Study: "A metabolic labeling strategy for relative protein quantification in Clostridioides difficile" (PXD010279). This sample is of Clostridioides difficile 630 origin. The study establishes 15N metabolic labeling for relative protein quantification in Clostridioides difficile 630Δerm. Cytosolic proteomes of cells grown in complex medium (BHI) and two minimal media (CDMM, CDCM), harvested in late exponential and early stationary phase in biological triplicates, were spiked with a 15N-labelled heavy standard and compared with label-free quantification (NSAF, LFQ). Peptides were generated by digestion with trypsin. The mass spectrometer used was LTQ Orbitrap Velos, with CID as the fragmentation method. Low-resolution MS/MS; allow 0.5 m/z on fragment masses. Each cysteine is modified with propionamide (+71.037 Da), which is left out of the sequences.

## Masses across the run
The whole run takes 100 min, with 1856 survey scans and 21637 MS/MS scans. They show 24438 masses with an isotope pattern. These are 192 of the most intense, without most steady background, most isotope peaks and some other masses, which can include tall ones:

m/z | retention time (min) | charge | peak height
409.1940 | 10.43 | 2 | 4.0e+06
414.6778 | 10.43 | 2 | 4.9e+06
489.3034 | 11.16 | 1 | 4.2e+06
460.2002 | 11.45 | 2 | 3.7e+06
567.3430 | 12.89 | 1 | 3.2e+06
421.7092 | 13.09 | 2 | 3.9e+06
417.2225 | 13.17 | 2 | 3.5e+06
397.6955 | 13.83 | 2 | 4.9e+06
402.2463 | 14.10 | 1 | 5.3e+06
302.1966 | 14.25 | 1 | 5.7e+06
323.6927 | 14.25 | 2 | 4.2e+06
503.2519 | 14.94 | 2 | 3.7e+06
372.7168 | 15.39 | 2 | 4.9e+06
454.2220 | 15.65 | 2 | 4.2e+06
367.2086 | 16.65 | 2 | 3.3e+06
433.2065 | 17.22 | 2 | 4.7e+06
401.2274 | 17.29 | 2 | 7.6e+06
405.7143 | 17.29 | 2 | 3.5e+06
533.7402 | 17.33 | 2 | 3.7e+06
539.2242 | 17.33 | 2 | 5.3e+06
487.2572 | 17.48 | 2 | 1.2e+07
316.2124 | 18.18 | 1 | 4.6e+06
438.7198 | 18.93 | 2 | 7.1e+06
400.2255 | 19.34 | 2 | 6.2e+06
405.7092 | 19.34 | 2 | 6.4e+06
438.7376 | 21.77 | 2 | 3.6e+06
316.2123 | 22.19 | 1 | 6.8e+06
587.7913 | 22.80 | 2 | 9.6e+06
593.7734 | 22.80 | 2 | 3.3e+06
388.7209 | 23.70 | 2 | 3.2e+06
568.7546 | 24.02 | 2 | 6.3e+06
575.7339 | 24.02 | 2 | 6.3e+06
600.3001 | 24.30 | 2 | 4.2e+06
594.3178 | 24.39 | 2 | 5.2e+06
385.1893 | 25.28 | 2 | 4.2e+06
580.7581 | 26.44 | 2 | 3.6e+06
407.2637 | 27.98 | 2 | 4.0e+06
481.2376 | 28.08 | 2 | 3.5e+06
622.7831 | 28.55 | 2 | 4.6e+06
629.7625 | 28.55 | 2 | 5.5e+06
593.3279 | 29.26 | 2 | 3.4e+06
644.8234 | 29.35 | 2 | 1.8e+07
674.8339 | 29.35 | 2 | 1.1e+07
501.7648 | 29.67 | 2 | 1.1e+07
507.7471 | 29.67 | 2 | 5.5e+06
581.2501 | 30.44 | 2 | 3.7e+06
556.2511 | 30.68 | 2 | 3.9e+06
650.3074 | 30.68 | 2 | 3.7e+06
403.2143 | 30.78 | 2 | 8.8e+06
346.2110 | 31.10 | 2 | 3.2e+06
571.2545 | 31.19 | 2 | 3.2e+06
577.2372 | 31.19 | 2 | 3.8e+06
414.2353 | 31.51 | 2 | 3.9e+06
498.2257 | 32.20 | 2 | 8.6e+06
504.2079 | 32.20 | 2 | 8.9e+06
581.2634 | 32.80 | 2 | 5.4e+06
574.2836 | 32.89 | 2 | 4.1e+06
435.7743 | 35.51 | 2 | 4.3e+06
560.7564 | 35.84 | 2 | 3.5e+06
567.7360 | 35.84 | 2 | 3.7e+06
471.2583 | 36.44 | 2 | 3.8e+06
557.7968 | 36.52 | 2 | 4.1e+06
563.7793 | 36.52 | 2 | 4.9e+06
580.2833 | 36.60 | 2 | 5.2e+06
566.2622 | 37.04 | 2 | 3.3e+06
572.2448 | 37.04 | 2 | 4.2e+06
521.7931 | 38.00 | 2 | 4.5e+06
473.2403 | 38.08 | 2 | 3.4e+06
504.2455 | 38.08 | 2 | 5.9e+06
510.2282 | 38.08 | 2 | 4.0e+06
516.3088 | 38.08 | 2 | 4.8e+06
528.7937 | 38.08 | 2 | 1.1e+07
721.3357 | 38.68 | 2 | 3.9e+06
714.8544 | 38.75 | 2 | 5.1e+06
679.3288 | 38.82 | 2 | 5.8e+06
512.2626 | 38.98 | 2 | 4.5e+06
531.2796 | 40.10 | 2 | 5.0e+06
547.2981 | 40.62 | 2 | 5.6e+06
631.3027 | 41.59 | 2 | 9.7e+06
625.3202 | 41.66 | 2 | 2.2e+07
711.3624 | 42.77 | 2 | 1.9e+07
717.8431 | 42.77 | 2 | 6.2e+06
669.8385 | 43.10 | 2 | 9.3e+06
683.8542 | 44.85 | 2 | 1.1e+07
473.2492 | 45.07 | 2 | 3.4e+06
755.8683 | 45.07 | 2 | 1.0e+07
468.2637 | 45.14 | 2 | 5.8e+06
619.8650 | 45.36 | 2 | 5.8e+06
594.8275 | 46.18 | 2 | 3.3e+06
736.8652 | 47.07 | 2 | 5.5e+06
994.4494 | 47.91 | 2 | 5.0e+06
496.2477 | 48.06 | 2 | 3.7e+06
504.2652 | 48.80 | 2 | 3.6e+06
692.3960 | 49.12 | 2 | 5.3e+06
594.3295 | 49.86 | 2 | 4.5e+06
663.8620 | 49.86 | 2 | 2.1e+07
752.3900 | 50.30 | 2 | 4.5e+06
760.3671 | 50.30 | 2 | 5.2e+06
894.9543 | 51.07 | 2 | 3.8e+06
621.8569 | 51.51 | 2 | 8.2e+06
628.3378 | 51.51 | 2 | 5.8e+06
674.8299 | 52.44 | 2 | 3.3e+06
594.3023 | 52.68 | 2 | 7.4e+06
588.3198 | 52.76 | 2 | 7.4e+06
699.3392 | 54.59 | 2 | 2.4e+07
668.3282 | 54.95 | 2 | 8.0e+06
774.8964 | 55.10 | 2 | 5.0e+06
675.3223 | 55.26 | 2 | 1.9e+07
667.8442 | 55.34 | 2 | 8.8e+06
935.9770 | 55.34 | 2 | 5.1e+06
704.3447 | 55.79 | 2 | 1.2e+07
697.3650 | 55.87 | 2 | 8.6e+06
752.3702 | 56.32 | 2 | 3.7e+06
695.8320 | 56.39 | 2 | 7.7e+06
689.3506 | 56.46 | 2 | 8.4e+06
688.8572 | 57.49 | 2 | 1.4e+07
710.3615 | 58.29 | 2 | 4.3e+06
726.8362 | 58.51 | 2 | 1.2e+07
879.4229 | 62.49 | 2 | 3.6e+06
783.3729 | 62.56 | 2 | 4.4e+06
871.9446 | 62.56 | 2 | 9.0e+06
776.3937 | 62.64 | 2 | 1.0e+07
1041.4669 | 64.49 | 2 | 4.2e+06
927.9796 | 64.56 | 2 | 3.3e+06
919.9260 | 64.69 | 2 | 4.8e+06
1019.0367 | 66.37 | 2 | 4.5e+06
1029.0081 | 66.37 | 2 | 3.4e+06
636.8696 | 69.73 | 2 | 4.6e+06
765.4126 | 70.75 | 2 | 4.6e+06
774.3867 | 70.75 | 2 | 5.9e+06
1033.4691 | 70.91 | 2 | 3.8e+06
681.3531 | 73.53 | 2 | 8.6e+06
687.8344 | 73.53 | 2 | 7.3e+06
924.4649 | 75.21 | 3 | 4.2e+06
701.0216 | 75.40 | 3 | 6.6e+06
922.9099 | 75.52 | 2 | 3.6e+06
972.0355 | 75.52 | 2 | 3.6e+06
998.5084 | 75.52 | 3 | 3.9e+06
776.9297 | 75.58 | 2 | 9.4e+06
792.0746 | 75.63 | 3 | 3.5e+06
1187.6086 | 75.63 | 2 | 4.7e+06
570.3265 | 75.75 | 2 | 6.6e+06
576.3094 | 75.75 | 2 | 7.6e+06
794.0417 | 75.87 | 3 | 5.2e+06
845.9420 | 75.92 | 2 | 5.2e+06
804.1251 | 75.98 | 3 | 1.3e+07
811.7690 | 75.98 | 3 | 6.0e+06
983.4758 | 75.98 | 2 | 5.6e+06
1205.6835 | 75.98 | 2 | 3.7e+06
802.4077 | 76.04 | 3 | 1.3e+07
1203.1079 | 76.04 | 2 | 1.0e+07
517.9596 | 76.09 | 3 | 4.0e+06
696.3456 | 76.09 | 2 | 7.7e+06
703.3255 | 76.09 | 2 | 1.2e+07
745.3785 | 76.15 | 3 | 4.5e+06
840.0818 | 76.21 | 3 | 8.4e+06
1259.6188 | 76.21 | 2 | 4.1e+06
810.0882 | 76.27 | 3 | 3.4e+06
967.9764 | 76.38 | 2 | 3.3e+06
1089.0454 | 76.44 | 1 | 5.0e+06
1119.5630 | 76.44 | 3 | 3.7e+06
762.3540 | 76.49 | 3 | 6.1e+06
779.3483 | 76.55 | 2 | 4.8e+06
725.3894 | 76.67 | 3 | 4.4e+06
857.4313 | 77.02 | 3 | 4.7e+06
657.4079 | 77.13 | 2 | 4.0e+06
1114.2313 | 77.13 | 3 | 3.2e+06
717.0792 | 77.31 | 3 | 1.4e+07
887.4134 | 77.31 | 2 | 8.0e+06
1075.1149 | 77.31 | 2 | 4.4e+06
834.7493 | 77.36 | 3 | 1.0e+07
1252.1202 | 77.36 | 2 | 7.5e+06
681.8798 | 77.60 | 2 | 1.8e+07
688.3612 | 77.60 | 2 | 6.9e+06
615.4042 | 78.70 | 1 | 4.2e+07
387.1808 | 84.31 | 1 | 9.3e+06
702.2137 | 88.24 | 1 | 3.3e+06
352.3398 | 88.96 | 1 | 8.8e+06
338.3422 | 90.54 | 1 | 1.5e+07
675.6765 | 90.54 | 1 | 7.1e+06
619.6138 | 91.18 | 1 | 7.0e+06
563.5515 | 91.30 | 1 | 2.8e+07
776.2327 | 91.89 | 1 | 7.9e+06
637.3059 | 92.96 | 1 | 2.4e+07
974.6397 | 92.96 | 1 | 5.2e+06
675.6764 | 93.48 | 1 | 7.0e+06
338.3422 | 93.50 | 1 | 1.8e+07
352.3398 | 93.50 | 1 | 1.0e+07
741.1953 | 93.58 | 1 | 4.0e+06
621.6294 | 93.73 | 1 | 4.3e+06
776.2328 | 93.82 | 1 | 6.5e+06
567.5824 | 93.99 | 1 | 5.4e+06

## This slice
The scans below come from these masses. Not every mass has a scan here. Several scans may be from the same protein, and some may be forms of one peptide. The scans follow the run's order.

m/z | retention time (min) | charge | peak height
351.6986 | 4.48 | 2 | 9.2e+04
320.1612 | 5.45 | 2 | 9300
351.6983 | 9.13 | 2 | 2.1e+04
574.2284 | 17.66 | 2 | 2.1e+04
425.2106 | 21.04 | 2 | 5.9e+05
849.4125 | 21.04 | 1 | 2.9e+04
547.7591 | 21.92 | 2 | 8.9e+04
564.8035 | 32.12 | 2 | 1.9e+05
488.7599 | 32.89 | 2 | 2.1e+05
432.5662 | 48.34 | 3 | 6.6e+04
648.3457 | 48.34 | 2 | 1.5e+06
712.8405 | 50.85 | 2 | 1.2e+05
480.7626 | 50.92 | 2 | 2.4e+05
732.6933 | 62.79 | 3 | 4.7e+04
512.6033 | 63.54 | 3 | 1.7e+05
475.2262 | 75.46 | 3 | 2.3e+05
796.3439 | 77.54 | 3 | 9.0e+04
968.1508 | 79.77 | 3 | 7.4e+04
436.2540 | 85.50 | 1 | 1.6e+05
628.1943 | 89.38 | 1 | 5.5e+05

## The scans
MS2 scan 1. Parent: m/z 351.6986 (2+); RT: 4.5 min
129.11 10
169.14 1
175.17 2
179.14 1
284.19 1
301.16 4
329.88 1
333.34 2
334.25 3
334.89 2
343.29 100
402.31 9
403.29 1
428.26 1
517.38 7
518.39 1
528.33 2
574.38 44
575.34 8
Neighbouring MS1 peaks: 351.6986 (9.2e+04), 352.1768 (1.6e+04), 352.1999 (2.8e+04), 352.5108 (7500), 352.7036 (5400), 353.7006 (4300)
Likeliest peptide: KGDGAVR (99%)
Source protein: Formate--tetrahydrofolate ligase (fhs, Q189R2)
Identified fragments: 169.14 b2-NH3, 175.17 y1, 284.19 b3-NH3, 301.16 b3, 402.31 y4, 403.29 y4 iso1, 517.38 y5, 518.39 y5 iso1, 528.33 b6, 574.38 y6, 575.34 y6 iso1

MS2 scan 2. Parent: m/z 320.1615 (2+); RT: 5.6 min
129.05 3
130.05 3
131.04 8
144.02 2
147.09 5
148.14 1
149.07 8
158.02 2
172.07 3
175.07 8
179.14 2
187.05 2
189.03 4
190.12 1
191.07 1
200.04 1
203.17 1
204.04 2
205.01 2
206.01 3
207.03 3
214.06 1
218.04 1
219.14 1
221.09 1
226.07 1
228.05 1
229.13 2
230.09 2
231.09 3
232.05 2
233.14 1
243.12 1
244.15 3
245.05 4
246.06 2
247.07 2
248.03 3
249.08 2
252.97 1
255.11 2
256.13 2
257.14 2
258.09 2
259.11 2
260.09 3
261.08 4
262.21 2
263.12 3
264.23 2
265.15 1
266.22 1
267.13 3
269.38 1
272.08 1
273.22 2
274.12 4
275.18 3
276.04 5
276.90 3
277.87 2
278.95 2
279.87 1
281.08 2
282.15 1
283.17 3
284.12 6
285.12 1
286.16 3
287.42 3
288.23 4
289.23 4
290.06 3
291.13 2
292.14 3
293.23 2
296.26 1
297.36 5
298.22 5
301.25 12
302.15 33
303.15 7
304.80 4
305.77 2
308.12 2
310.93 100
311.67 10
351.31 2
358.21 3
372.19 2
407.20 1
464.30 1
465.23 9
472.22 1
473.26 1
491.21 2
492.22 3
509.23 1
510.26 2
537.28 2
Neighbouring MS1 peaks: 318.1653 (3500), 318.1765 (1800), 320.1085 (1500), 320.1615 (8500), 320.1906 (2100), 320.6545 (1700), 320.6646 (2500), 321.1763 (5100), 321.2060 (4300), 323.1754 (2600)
Likeliest peptide: unidentified

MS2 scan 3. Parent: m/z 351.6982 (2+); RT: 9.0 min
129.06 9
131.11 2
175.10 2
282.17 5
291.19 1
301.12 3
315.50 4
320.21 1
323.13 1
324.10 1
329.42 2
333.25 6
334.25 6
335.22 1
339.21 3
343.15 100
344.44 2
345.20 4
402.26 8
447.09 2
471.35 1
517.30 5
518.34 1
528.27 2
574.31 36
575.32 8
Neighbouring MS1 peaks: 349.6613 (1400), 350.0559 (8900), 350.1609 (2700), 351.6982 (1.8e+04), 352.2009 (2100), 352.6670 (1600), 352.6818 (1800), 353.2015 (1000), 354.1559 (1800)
The same precursor as scan 1, but 5 min later. Recurring here: scan 1's b3, b6, y1, y4, y5 and y6.
Likeliest peptide: KGDGAVR (99%)
Source protein: Formate--tetrahydrofolate ligase (fhs, Q189R2)
Identified fragments: 129.06 y2-H2O++ or y2-NH3++, 175.10 y1, 301.12 b3, 343.15 precursor-H2O++, 345.20 y3, 402.26 y4, 517.30 y5, 518.34 y5 iso1, 528.27 b6, 574.31 y6, 575.32 y6 iso1

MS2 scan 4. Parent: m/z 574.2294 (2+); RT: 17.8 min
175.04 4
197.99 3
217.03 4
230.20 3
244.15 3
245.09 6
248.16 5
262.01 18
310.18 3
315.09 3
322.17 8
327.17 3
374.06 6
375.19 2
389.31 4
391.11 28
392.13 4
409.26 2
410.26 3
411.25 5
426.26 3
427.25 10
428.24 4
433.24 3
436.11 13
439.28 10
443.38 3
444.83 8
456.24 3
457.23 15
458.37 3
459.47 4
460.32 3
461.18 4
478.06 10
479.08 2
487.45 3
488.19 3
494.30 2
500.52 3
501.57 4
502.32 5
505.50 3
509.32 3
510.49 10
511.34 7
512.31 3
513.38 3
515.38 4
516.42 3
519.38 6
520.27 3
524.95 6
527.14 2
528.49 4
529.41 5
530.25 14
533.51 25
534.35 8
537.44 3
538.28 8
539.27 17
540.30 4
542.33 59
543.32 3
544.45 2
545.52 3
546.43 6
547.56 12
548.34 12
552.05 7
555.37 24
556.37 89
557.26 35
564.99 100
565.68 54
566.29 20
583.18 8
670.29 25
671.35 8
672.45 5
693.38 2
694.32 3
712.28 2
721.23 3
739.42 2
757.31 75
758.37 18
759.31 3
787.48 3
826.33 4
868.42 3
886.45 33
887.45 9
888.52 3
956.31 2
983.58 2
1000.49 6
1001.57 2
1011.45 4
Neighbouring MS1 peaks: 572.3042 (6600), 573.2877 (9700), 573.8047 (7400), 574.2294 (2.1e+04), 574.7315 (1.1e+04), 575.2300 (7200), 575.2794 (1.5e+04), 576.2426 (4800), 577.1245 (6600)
Likeliest peptide: M[+15.9949]NESSM[+15.9949]NFR (99%)
Source protein: UvrABC system protein C (uvrC, Q180Q8)
Identified fragments: 175.04 y1, 244.15 b2-H2O, 245.09 b2-NH3, 262.01 b2, 322.17 y2, 374.06 b3-NH3, 391.11 b3, 392.13 b3 iso1, 436.11 y3, 461.18 b4-NH3, 478.06 b4, 479.08 b4 iso1, 565.68 precursor-H2O++, 583.18 y4, 670.29 y5, 671.35 y5 iso1, 712.28 b6, 757.31 y6, 758.37 y6 iso1, 826.33 b7, 868.42 y7-H2O, 886.45 y7, 887.45 y7 iso1, 956.31 b8-NH3, 1000.49 y8, 1001.57 y8 iso1

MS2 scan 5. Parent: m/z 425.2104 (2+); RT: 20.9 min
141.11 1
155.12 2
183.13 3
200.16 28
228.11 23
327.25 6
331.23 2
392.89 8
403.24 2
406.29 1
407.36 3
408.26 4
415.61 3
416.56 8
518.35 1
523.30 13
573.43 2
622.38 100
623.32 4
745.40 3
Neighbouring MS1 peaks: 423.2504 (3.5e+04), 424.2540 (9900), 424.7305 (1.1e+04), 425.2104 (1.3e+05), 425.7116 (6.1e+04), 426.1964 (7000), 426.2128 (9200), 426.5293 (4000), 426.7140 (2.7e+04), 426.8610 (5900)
Likeliest peptide: NIVDGM[+15.9949]GK (90%)
Source protein: Formate--tetrahydrofolate ligase (fhs, Q189R2)
Identified fragments: 200.16 a2, 228.11 b2, 327.25 b3, 408.26 y4, 416.56 precursor-H2O++, 523.30 y5, 622.38 y6, 623.32 y6 iso1

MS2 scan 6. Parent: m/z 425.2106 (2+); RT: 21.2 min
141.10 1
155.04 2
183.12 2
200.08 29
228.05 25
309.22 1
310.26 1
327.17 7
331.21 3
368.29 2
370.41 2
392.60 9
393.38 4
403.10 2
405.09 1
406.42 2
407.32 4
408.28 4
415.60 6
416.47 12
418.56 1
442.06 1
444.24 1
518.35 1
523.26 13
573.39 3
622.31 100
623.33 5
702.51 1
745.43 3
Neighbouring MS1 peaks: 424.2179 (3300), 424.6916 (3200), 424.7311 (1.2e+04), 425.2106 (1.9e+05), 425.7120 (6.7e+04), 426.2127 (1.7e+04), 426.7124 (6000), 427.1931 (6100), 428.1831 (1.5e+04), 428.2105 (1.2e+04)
The same precursor as scan 5 and at about the same time. Shared peaks include that scan's b2, b3, y4, y5 and y6.
Likeliest peptide: NIVDGM[+15.9949]GK (99%)
Source protein: Formate--tetrahydrofolate ligase (fhs, Q189R2)
Identified fragments: 200.08 a2, 228.05 b2, 309.22 b3-H2O, 327.17 b3, 408.28 y4, 416.47 precursor-H2O++, 523.26 y5, 622.31 y6, 623.33 y6 iso1

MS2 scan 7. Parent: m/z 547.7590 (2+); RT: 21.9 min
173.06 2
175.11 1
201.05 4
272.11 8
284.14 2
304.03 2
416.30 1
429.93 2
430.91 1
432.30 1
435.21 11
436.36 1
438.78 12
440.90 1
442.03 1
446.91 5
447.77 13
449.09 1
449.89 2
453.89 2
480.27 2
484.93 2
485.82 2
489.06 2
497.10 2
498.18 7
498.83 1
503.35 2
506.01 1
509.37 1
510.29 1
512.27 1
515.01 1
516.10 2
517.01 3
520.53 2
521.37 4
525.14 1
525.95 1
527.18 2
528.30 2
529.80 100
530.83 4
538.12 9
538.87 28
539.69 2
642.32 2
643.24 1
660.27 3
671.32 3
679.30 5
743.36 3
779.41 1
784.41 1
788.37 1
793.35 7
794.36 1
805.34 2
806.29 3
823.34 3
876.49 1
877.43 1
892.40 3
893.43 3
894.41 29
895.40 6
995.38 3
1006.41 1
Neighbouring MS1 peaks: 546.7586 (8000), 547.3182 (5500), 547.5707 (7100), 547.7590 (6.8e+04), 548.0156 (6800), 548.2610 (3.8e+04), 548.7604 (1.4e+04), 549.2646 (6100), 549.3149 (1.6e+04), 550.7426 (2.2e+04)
Likeliest peptide: VTTNEDYPR (99%)
Source protein: UvrABC system protein C (uvrC, Q180Q8)
Identified fragments: 173.06 a2, 201.05 b2, 272.11 y2, 435.21 y3, 436.36 y3 iso1, 438.78 y7-H2O++, 447.77 y7++, 498.18 y8++, 528.30 b5-NH3, 538.87 precursor-H2O++, 660.27 b6, 679.30 y5, 793.35 y6, 794.36 y6 iso1, 805.34 b7-H2O, 806.29 b7-NH3, 823.34 b7, 892.40 a8, 894.41 y7, 895.40 y7 iso1, 995.38 y8

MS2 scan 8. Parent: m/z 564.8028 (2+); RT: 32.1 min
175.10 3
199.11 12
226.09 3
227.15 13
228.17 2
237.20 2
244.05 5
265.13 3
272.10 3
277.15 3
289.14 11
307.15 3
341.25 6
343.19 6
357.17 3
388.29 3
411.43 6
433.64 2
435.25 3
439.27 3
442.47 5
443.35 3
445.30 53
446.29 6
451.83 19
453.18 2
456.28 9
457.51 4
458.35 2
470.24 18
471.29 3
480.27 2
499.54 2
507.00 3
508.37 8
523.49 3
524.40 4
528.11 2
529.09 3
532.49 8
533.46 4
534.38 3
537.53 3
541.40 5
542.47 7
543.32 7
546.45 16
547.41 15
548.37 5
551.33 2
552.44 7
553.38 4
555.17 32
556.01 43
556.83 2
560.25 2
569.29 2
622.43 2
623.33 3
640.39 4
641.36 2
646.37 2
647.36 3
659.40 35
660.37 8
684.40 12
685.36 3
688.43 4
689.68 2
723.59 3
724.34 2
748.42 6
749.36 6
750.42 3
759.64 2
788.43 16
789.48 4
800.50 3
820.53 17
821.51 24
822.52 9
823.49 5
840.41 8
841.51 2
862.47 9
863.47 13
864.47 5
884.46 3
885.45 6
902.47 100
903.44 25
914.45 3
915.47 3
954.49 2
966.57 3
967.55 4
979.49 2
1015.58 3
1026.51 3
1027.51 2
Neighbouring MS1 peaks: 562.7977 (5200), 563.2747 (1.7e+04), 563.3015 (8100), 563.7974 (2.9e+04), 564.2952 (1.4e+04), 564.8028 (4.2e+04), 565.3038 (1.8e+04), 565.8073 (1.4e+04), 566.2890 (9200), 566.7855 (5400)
Likeliest peptide: IINEVDGVNR (99%)
Source protein: GMP synthase [glutamine-hydrolyzing] (guaA, Q18CT8)
Identified fragments: 175.10 y1, 199.11 a2, 227.15 b2, 289.14 y2, 341.25 b3, 388.29 y3, 445.30 y4, 446.29 y4 iso1, 451.83 y8++, 453.18 b4-NH3, 470.24 b4, 471.29 b4 iso1, 543.32 y5-NH3, 551.33 b5-H2O, 556.01 precursor-H2O++, 560.25 y5, 569.29 b5, 659.40 y6, 660.37 y6 iso1, 684.40 b6, 685.36 b6 iso1, 724.34 b7-NH3, 788.43 y7, 789.48 y7 iso1, 840.41 b8, 841.51 b8 iso1, 884.46 y8-H2O, 885.45 y8-NH3, 902.47 y8, 903.44 y8 iso1, 954.49 b9, 1015.58 y9

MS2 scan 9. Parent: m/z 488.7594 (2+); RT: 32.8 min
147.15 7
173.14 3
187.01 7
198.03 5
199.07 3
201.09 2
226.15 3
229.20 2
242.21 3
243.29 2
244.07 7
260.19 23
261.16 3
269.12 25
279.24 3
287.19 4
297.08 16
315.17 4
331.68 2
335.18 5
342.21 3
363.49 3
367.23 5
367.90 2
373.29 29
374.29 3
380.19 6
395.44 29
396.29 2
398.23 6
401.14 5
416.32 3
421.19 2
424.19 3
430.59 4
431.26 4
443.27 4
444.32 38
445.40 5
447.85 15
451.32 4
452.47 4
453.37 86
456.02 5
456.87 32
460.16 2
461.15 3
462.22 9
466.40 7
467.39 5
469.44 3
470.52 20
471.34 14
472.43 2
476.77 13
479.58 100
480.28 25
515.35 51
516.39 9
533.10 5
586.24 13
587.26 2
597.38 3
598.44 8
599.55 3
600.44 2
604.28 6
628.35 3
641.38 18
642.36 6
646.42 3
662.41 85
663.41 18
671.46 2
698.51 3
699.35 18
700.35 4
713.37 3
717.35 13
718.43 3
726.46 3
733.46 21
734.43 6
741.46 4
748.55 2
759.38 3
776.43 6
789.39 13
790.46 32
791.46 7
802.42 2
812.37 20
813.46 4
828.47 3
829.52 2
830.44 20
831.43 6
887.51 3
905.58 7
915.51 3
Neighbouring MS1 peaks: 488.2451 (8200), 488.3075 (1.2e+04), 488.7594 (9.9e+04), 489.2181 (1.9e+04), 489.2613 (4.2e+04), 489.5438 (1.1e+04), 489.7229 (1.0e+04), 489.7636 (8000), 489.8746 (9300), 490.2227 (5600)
Likeliest peptide: AN[+0.9840]GAM[+15.9949]AALLK (99%)
Source protein: Formate--tetrahydrofolate ligase (fhs, Q189R2)
Identified fragments: 147.15 y1, 187.01 b2, 226.15 b3-H2O, 242.21 y2-H2O, 244.07 b3, 260.19 y2, 287.19 a4, 297.08 b4-H2O, 315.17 b4, 373.29 y3, 374.29 y3 iso1, 444.32 y4, 445.40 y4 iso1, 453.37 y9++, 462.22 b5, 479.58 precursor-H2O++, 515.35 y5, 516.39 y5 iso1, 586.24 b7-H2O, 604.28 b7, 662.41 y6, 663.41 y6 iso1, 699.35 b8-H2O, 717.35 b8, 718.43 b8 iso1, 733.46 y7, 734.43 y7 iso1, 790.46 y8, 791.46 y8 iso1, 812.37 b9-H2O, 830.44 b9, 831.43 b9 iso1, 905.58 y9

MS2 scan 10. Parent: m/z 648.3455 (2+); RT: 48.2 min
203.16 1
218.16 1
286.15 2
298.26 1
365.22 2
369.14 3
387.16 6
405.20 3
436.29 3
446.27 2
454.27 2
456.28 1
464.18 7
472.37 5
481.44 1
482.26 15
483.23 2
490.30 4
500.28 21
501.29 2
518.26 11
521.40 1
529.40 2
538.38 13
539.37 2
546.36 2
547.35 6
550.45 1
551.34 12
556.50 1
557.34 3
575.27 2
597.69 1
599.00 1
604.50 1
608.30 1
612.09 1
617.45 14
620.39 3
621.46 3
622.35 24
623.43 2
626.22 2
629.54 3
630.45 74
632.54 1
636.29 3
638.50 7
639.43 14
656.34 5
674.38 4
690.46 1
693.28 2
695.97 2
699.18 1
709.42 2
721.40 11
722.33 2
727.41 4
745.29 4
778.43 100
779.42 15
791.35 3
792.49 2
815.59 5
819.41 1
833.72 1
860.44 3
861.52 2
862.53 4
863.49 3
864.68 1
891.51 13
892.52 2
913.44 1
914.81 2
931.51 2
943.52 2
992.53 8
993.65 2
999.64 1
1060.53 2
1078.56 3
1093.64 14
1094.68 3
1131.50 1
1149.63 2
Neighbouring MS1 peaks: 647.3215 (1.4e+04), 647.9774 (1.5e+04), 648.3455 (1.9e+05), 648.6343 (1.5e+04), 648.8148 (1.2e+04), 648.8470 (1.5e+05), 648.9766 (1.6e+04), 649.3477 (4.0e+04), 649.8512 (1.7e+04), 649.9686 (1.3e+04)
Likeliest peptide: TTTTIGVADAFAK (99%)
Source protein: Formate--tetrahydrofolate ligase (fhs, Q189R2)
Identified fragments: 365.22 y3, 387.16 b4-H2O, 405.20 b4, 436.29 y4, 490.30 a5, 500.28 b5-H2O, 501.29 b5-H2O iso1, 518.26 b5, 538.38 y11-H2O++, 551.34 y5, 557.34 b6-H2O, 575.27 b6, 622.35 y6, 623.43 y6 iso1, 639.43 precursor-H2O++, 656.34 b7-H2O, 674.38 b7, 721.40 y7, 722.33 y7 iso1, 727.41 b8-H2O, 745.29 b8, 778.43 y8, 779.42 y8 iso1, 860.44 b9, 861.52 b9 iso1, 891.51 y9, 892.52 y9 iso1, 992.53 y10, 993.65 y10 iso1, 1078.56 b11, 1093.64 y11, 1094.68 y11 iso1

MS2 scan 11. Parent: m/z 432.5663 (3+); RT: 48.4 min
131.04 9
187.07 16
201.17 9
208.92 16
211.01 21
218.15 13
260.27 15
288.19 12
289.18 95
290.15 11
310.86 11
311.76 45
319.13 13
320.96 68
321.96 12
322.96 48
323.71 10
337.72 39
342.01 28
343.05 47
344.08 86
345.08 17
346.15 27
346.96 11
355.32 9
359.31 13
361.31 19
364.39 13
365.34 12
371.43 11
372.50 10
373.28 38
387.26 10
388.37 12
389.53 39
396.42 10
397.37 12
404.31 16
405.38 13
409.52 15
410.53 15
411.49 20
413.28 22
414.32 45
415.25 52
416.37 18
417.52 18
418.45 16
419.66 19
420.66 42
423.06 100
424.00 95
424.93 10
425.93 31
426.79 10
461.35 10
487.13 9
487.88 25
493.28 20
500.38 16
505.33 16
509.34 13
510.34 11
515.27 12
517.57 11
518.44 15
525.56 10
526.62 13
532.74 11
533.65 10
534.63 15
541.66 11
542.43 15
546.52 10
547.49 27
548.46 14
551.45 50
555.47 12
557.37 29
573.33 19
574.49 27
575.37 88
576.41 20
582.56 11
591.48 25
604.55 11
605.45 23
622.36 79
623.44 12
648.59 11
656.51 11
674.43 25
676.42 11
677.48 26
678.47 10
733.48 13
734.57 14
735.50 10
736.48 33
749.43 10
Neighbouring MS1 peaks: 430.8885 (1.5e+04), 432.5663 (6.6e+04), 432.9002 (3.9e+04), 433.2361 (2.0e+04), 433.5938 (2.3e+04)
Same neutral mass as scan 10, at another charge and at about the same time. Shared peaks include scan 10's b5, b7, y5 and y6.
Likeliest peptide: TTTTIGVADAFAK (99%)
Source protein: Formate--tetrahydrofolate ligase (fhs, Q189R2)
Identified fragments: 218.15 y2, 311.76 y6++, 337.72 b7++, 361.31 y7++, 373.28 b8++, 389.53 y8++, 518.44 b5, 547.49 y11++, 551.45 y5, 575.37 b6 or b12++, 622.36 y6, 623.44 y6 iso1, 674.43 b7

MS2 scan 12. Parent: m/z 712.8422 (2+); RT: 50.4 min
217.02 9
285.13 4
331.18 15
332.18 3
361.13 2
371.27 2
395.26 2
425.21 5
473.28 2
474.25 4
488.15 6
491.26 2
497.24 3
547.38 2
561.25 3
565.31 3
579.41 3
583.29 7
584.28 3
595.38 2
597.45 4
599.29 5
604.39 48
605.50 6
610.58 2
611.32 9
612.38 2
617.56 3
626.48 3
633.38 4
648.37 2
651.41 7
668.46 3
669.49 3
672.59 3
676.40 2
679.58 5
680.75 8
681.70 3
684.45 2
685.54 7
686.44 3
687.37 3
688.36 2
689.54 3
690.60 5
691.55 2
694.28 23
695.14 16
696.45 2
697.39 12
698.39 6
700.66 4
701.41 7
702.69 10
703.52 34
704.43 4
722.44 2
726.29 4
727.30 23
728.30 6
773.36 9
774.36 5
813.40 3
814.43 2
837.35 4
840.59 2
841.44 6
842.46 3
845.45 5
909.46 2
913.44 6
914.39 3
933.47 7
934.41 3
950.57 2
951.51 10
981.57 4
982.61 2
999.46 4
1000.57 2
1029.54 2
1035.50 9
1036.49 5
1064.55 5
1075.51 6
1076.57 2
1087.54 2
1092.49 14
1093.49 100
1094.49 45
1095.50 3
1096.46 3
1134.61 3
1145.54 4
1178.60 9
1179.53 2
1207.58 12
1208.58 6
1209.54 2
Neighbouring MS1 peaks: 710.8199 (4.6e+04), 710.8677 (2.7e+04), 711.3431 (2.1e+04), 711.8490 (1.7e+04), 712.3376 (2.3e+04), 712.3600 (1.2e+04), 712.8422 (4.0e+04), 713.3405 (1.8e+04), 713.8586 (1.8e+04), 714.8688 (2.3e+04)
Likeliest peptide: M[+15.9949]VNLNDAYEIAR (90%)
Source protein: 2,3,4,5-tetrahydropyridine-2,6-dicarboxylate N-acetyltransferase (dapH, Q17ZX2)
Identified fragments: 361.13 b3, 474.25 b4, 633.38 y5-H2O, 651.41 y5, 722.44 y6, 933.47 y8-H2O, 951.51 y8, 1064.55 y9, 1178.60 y10

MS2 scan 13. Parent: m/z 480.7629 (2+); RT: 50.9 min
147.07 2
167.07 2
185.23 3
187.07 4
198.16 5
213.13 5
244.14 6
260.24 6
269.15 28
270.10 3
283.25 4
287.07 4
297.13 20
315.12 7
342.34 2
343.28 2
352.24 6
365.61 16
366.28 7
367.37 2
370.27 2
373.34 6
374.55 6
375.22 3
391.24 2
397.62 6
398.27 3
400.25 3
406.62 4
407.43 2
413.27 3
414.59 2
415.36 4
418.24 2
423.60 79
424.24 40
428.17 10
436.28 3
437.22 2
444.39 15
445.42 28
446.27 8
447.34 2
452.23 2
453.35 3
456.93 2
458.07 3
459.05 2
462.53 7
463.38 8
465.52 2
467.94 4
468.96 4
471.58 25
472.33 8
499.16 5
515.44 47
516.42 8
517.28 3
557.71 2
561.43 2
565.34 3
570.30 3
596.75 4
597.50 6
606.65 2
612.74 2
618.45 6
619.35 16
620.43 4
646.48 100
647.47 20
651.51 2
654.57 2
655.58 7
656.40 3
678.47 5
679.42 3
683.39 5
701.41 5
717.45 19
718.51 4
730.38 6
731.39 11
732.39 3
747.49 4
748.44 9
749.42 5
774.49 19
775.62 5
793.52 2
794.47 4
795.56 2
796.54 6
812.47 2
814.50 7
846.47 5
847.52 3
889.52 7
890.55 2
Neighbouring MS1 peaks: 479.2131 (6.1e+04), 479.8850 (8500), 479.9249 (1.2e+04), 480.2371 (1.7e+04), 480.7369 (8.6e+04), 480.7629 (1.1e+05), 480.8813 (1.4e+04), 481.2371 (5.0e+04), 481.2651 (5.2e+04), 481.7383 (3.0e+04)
Relative to scan 9, this peptide measures about 15.99 Da lighter. Recurring here: that scan's b2, b3, b4, y1, y2, y3, y4 and y5. Moved by the same mass: that scan's b8 to 701.41, b9 to 814.50, y6 to 646.48, y7 to 717.45, y8 to 774.49.
Likeliest peptide: AN[+0.9840]GAMAALLK (99%)
Source protein: Formate--tetrahydrofolate ligase (fhs, Q189R2)
Identified fragments: 147.07 y1, 187.07 b2, 244.14 b3, 260.24 y2, 297.13 b4-H2O, 315.12 b4, 373.34 y3, 428.17 b5-H2O, 444.39 y4, 445.42 y9++, 471.58 precursor-H2O++, 515.44 y5, 516.42 y5 iso1, 570.30 b7-H2O, 646.48 y6, 647.47 y6 iso1, 683.39 b8-H2O, 701.41 b8, 717.45 y7, 718.51 y7 iso1, 774.49 y8, 775.62 y8 iso1, 796.54 b9-H2O, 814.50 b9, 889.52 y9, 890.55 y9 iso1

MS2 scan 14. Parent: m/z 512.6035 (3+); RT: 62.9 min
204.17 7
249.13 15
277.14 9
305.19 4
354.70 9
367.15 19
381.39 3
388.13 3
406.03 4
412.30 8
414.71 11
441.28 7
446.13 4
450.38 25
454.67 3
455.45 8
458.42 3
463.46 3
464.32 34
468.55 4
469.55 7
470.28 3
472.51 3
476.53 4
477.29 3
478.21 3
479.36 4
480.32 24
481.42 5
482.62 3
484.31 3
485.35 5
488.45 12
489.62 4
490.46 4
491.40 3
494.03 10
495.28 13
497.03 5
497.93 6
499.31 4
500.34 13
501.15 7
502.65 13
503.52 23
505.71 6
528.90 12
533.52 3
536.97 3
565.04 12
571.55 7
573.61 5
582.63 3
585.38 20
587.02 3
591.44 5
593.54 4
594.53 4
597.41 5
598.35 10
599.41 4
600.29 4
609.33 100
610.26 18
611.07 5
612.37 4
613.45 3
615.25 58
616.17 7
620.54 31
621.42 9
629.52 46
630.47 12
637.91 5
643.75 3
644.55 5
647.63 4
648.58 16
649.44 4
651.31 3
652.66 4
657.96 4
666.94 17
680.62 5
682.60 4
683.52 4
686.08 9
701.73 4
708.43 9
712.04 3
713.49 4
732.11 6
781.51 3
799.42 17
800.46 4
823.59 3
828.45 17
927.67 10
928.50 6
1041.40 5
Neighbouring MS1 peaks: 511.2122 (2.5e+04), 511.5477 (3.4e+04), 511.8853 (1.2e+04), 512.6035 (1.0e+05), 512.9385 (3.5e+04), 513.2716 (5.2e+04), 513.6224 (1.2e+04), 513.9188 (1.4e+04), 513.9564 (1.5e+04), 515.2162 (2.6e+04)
Likeliest peptide: KLGLGEDDVELYGK (99%)
Source protein: Formate--tetrahydrofolate ligase (fhs, Q189R2)
Identified fragments: 204.17 y2, 354.70 y6++, 367.15 y3, 412.30 b4 or y7++, 414.71 b8++, 464.32 b9++, 480.32 y4, 481.42 y4 iso1, 528.90 b10++, 585.38 b11++, 598.35 b6, 599.41 b6 iso1, 609.33 y5, 610.26 y5 iso1, 666.94 b12++, 708.43 y6, 713.49 b7, 828.45 b8, 927.67 b9, 928.50 b9 iso1

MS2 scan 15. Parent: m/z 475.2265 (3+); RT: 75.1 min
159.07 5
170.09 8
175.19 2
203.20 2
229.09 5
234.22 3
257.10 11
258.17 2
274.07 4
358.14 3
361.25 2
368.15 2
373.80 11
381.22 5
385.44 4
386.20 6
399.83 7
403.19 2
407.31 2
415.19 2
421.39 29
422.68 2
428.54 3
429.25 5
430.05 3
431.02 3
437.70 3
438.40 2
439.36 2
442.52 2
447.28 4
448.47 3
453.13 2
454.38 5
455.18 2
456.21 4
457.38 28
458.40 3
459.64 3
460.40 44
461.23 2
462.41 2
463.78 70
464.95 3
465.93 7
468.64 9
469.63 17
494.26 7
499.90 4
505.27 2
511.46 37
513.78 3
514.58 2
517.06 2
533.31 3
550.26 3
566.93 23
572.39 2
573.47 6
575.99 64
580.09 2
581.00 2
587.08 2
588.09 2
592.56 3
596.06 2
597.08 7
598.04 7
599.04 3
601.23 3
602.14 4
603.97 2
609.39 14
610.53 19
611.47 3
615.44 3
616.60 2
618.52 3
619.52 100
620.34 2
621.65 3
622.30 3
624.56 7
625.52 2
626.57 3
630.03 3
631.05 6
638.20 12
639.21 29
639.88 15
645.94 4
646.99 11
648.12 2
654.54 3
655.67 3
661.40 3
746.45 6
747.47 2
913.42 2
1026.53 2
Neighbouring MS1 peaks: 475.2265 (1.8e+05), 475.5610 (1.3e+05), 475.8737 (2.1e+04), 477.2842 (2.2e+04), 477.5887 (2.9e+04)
Likeliest peptide: WSEFQHDLFSK (99%)
Source protein: DUF4132 domain-containing protein (CD630_03400, Q18D80)
Identified fragments: 234.22 y2, 257.10 b2-NH3, 274.07 b2, 373.80 y6++, 381.22 y3, 403.19 b3, 469.63 precursor-H2O+++, 494.26 y4, 511.46 y8++, 550.26 b4, 566.93 y9-H2O++, 575.99 y9++, 609.39 y5, 610.53 y10-H2O++, 619.52 y10++, 639.21 b10++, 746.45 y6, 747.47 y6 iso1

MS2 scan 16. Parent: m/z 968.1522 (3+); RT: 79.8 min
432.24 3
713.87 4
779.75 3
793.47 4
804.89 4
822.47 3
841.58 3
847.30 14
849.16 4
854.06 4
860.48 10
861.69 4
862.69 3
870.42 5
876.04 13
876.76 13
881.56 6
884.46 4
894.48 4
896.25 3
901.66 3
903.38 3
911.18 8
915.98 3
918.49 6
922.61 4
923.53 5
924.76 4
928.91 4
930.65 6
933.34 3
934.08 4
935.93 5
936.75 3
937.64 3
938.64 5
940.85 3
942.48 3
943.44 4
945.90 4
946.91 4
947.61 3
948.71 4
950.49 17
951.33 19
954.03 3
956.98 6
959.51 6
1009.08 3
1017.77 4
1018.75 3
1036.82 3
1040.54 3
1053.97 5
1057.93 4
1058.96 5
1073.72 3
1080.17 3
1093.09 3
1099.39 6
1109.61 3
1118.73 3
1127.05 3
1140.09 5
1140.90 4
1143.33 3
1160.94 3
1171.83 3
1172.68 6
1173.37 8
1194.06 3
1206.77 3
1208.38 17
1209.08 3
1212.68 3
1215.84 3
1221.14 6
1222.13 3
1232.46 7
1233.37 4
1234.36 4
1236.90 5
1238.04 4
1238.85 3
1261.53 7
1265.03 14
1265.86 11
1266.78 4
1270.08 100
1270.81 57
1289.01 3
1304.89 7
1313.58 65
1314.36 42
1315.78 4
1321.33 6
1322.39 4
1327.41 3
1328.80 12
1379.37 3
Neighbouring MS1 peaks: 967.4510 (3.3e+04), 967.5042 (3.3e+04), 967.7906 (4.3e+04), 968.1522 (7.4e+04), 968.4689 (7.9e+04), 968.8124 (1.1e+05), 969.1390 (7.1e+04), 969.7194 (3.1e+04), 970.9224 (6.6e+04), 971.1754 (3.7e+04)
Likeliest peptide: unidentified

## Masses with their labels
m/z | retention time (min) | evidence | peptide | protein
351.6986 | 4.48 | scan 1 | KGDGAVR | fhs
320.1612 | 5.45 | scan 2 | unknown | -
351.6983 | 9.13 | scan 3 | KGDGAVR | fhs
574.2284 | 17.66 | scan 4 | M[+15.9949]NESSM[+15.9949]NFR | uvrC
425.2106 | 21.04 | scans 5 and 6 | NIVDGM[+15.9949]GK | fhs
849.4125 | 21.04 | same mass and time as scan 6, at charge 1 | NIVDGM[+15.9949]GK | fhs
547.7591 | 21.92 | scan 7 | VTTNEDYPR | uvrC
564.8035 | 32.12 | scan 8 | IINEVDGVNR | guaA
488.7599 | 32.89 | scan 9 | AN[+0.9840]GAM[+15.9949]AALLK | fhs
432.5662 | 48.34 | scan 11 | TTTTIGVADAFAK | fhs
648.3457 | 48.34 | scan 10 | TTTTIGVADAFAK | fhs
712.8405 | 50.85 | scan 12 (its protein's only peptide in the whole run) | M[+15.9949]VNLNDAYEIAR | dapH (rests on one peptide)
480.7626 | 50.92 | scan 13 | AN[+0.9840]GAMAALLK | fhs
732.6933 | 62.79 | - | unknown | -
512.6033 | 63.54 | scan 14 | KLGLGEDDVELYGK | fhs
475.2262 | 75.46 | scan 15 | WSEFQHDLFSK | DUF4132 domain-containing protein (Q18D80)
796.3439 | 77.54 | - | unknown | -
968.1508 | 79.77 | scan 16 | unknown | -
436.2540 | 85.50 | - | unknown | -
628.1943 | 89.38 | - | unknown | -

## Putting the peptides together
- Scans 1, 3, 5, 6, 9, 10, 11, 13 and 14: 5 peptides of Formate--tetrahydrofolate ligase (fhs, Q189R2). These scans cover residues 24-37, 73-85, 177-191 and 241-250 of its 558 residues.
- Scans 4 and 7: 2 peptides of UvrABC system protein C (uvrC, Q180Q8). These scans cover residues 105-113 and 215-223 of its 605 residues.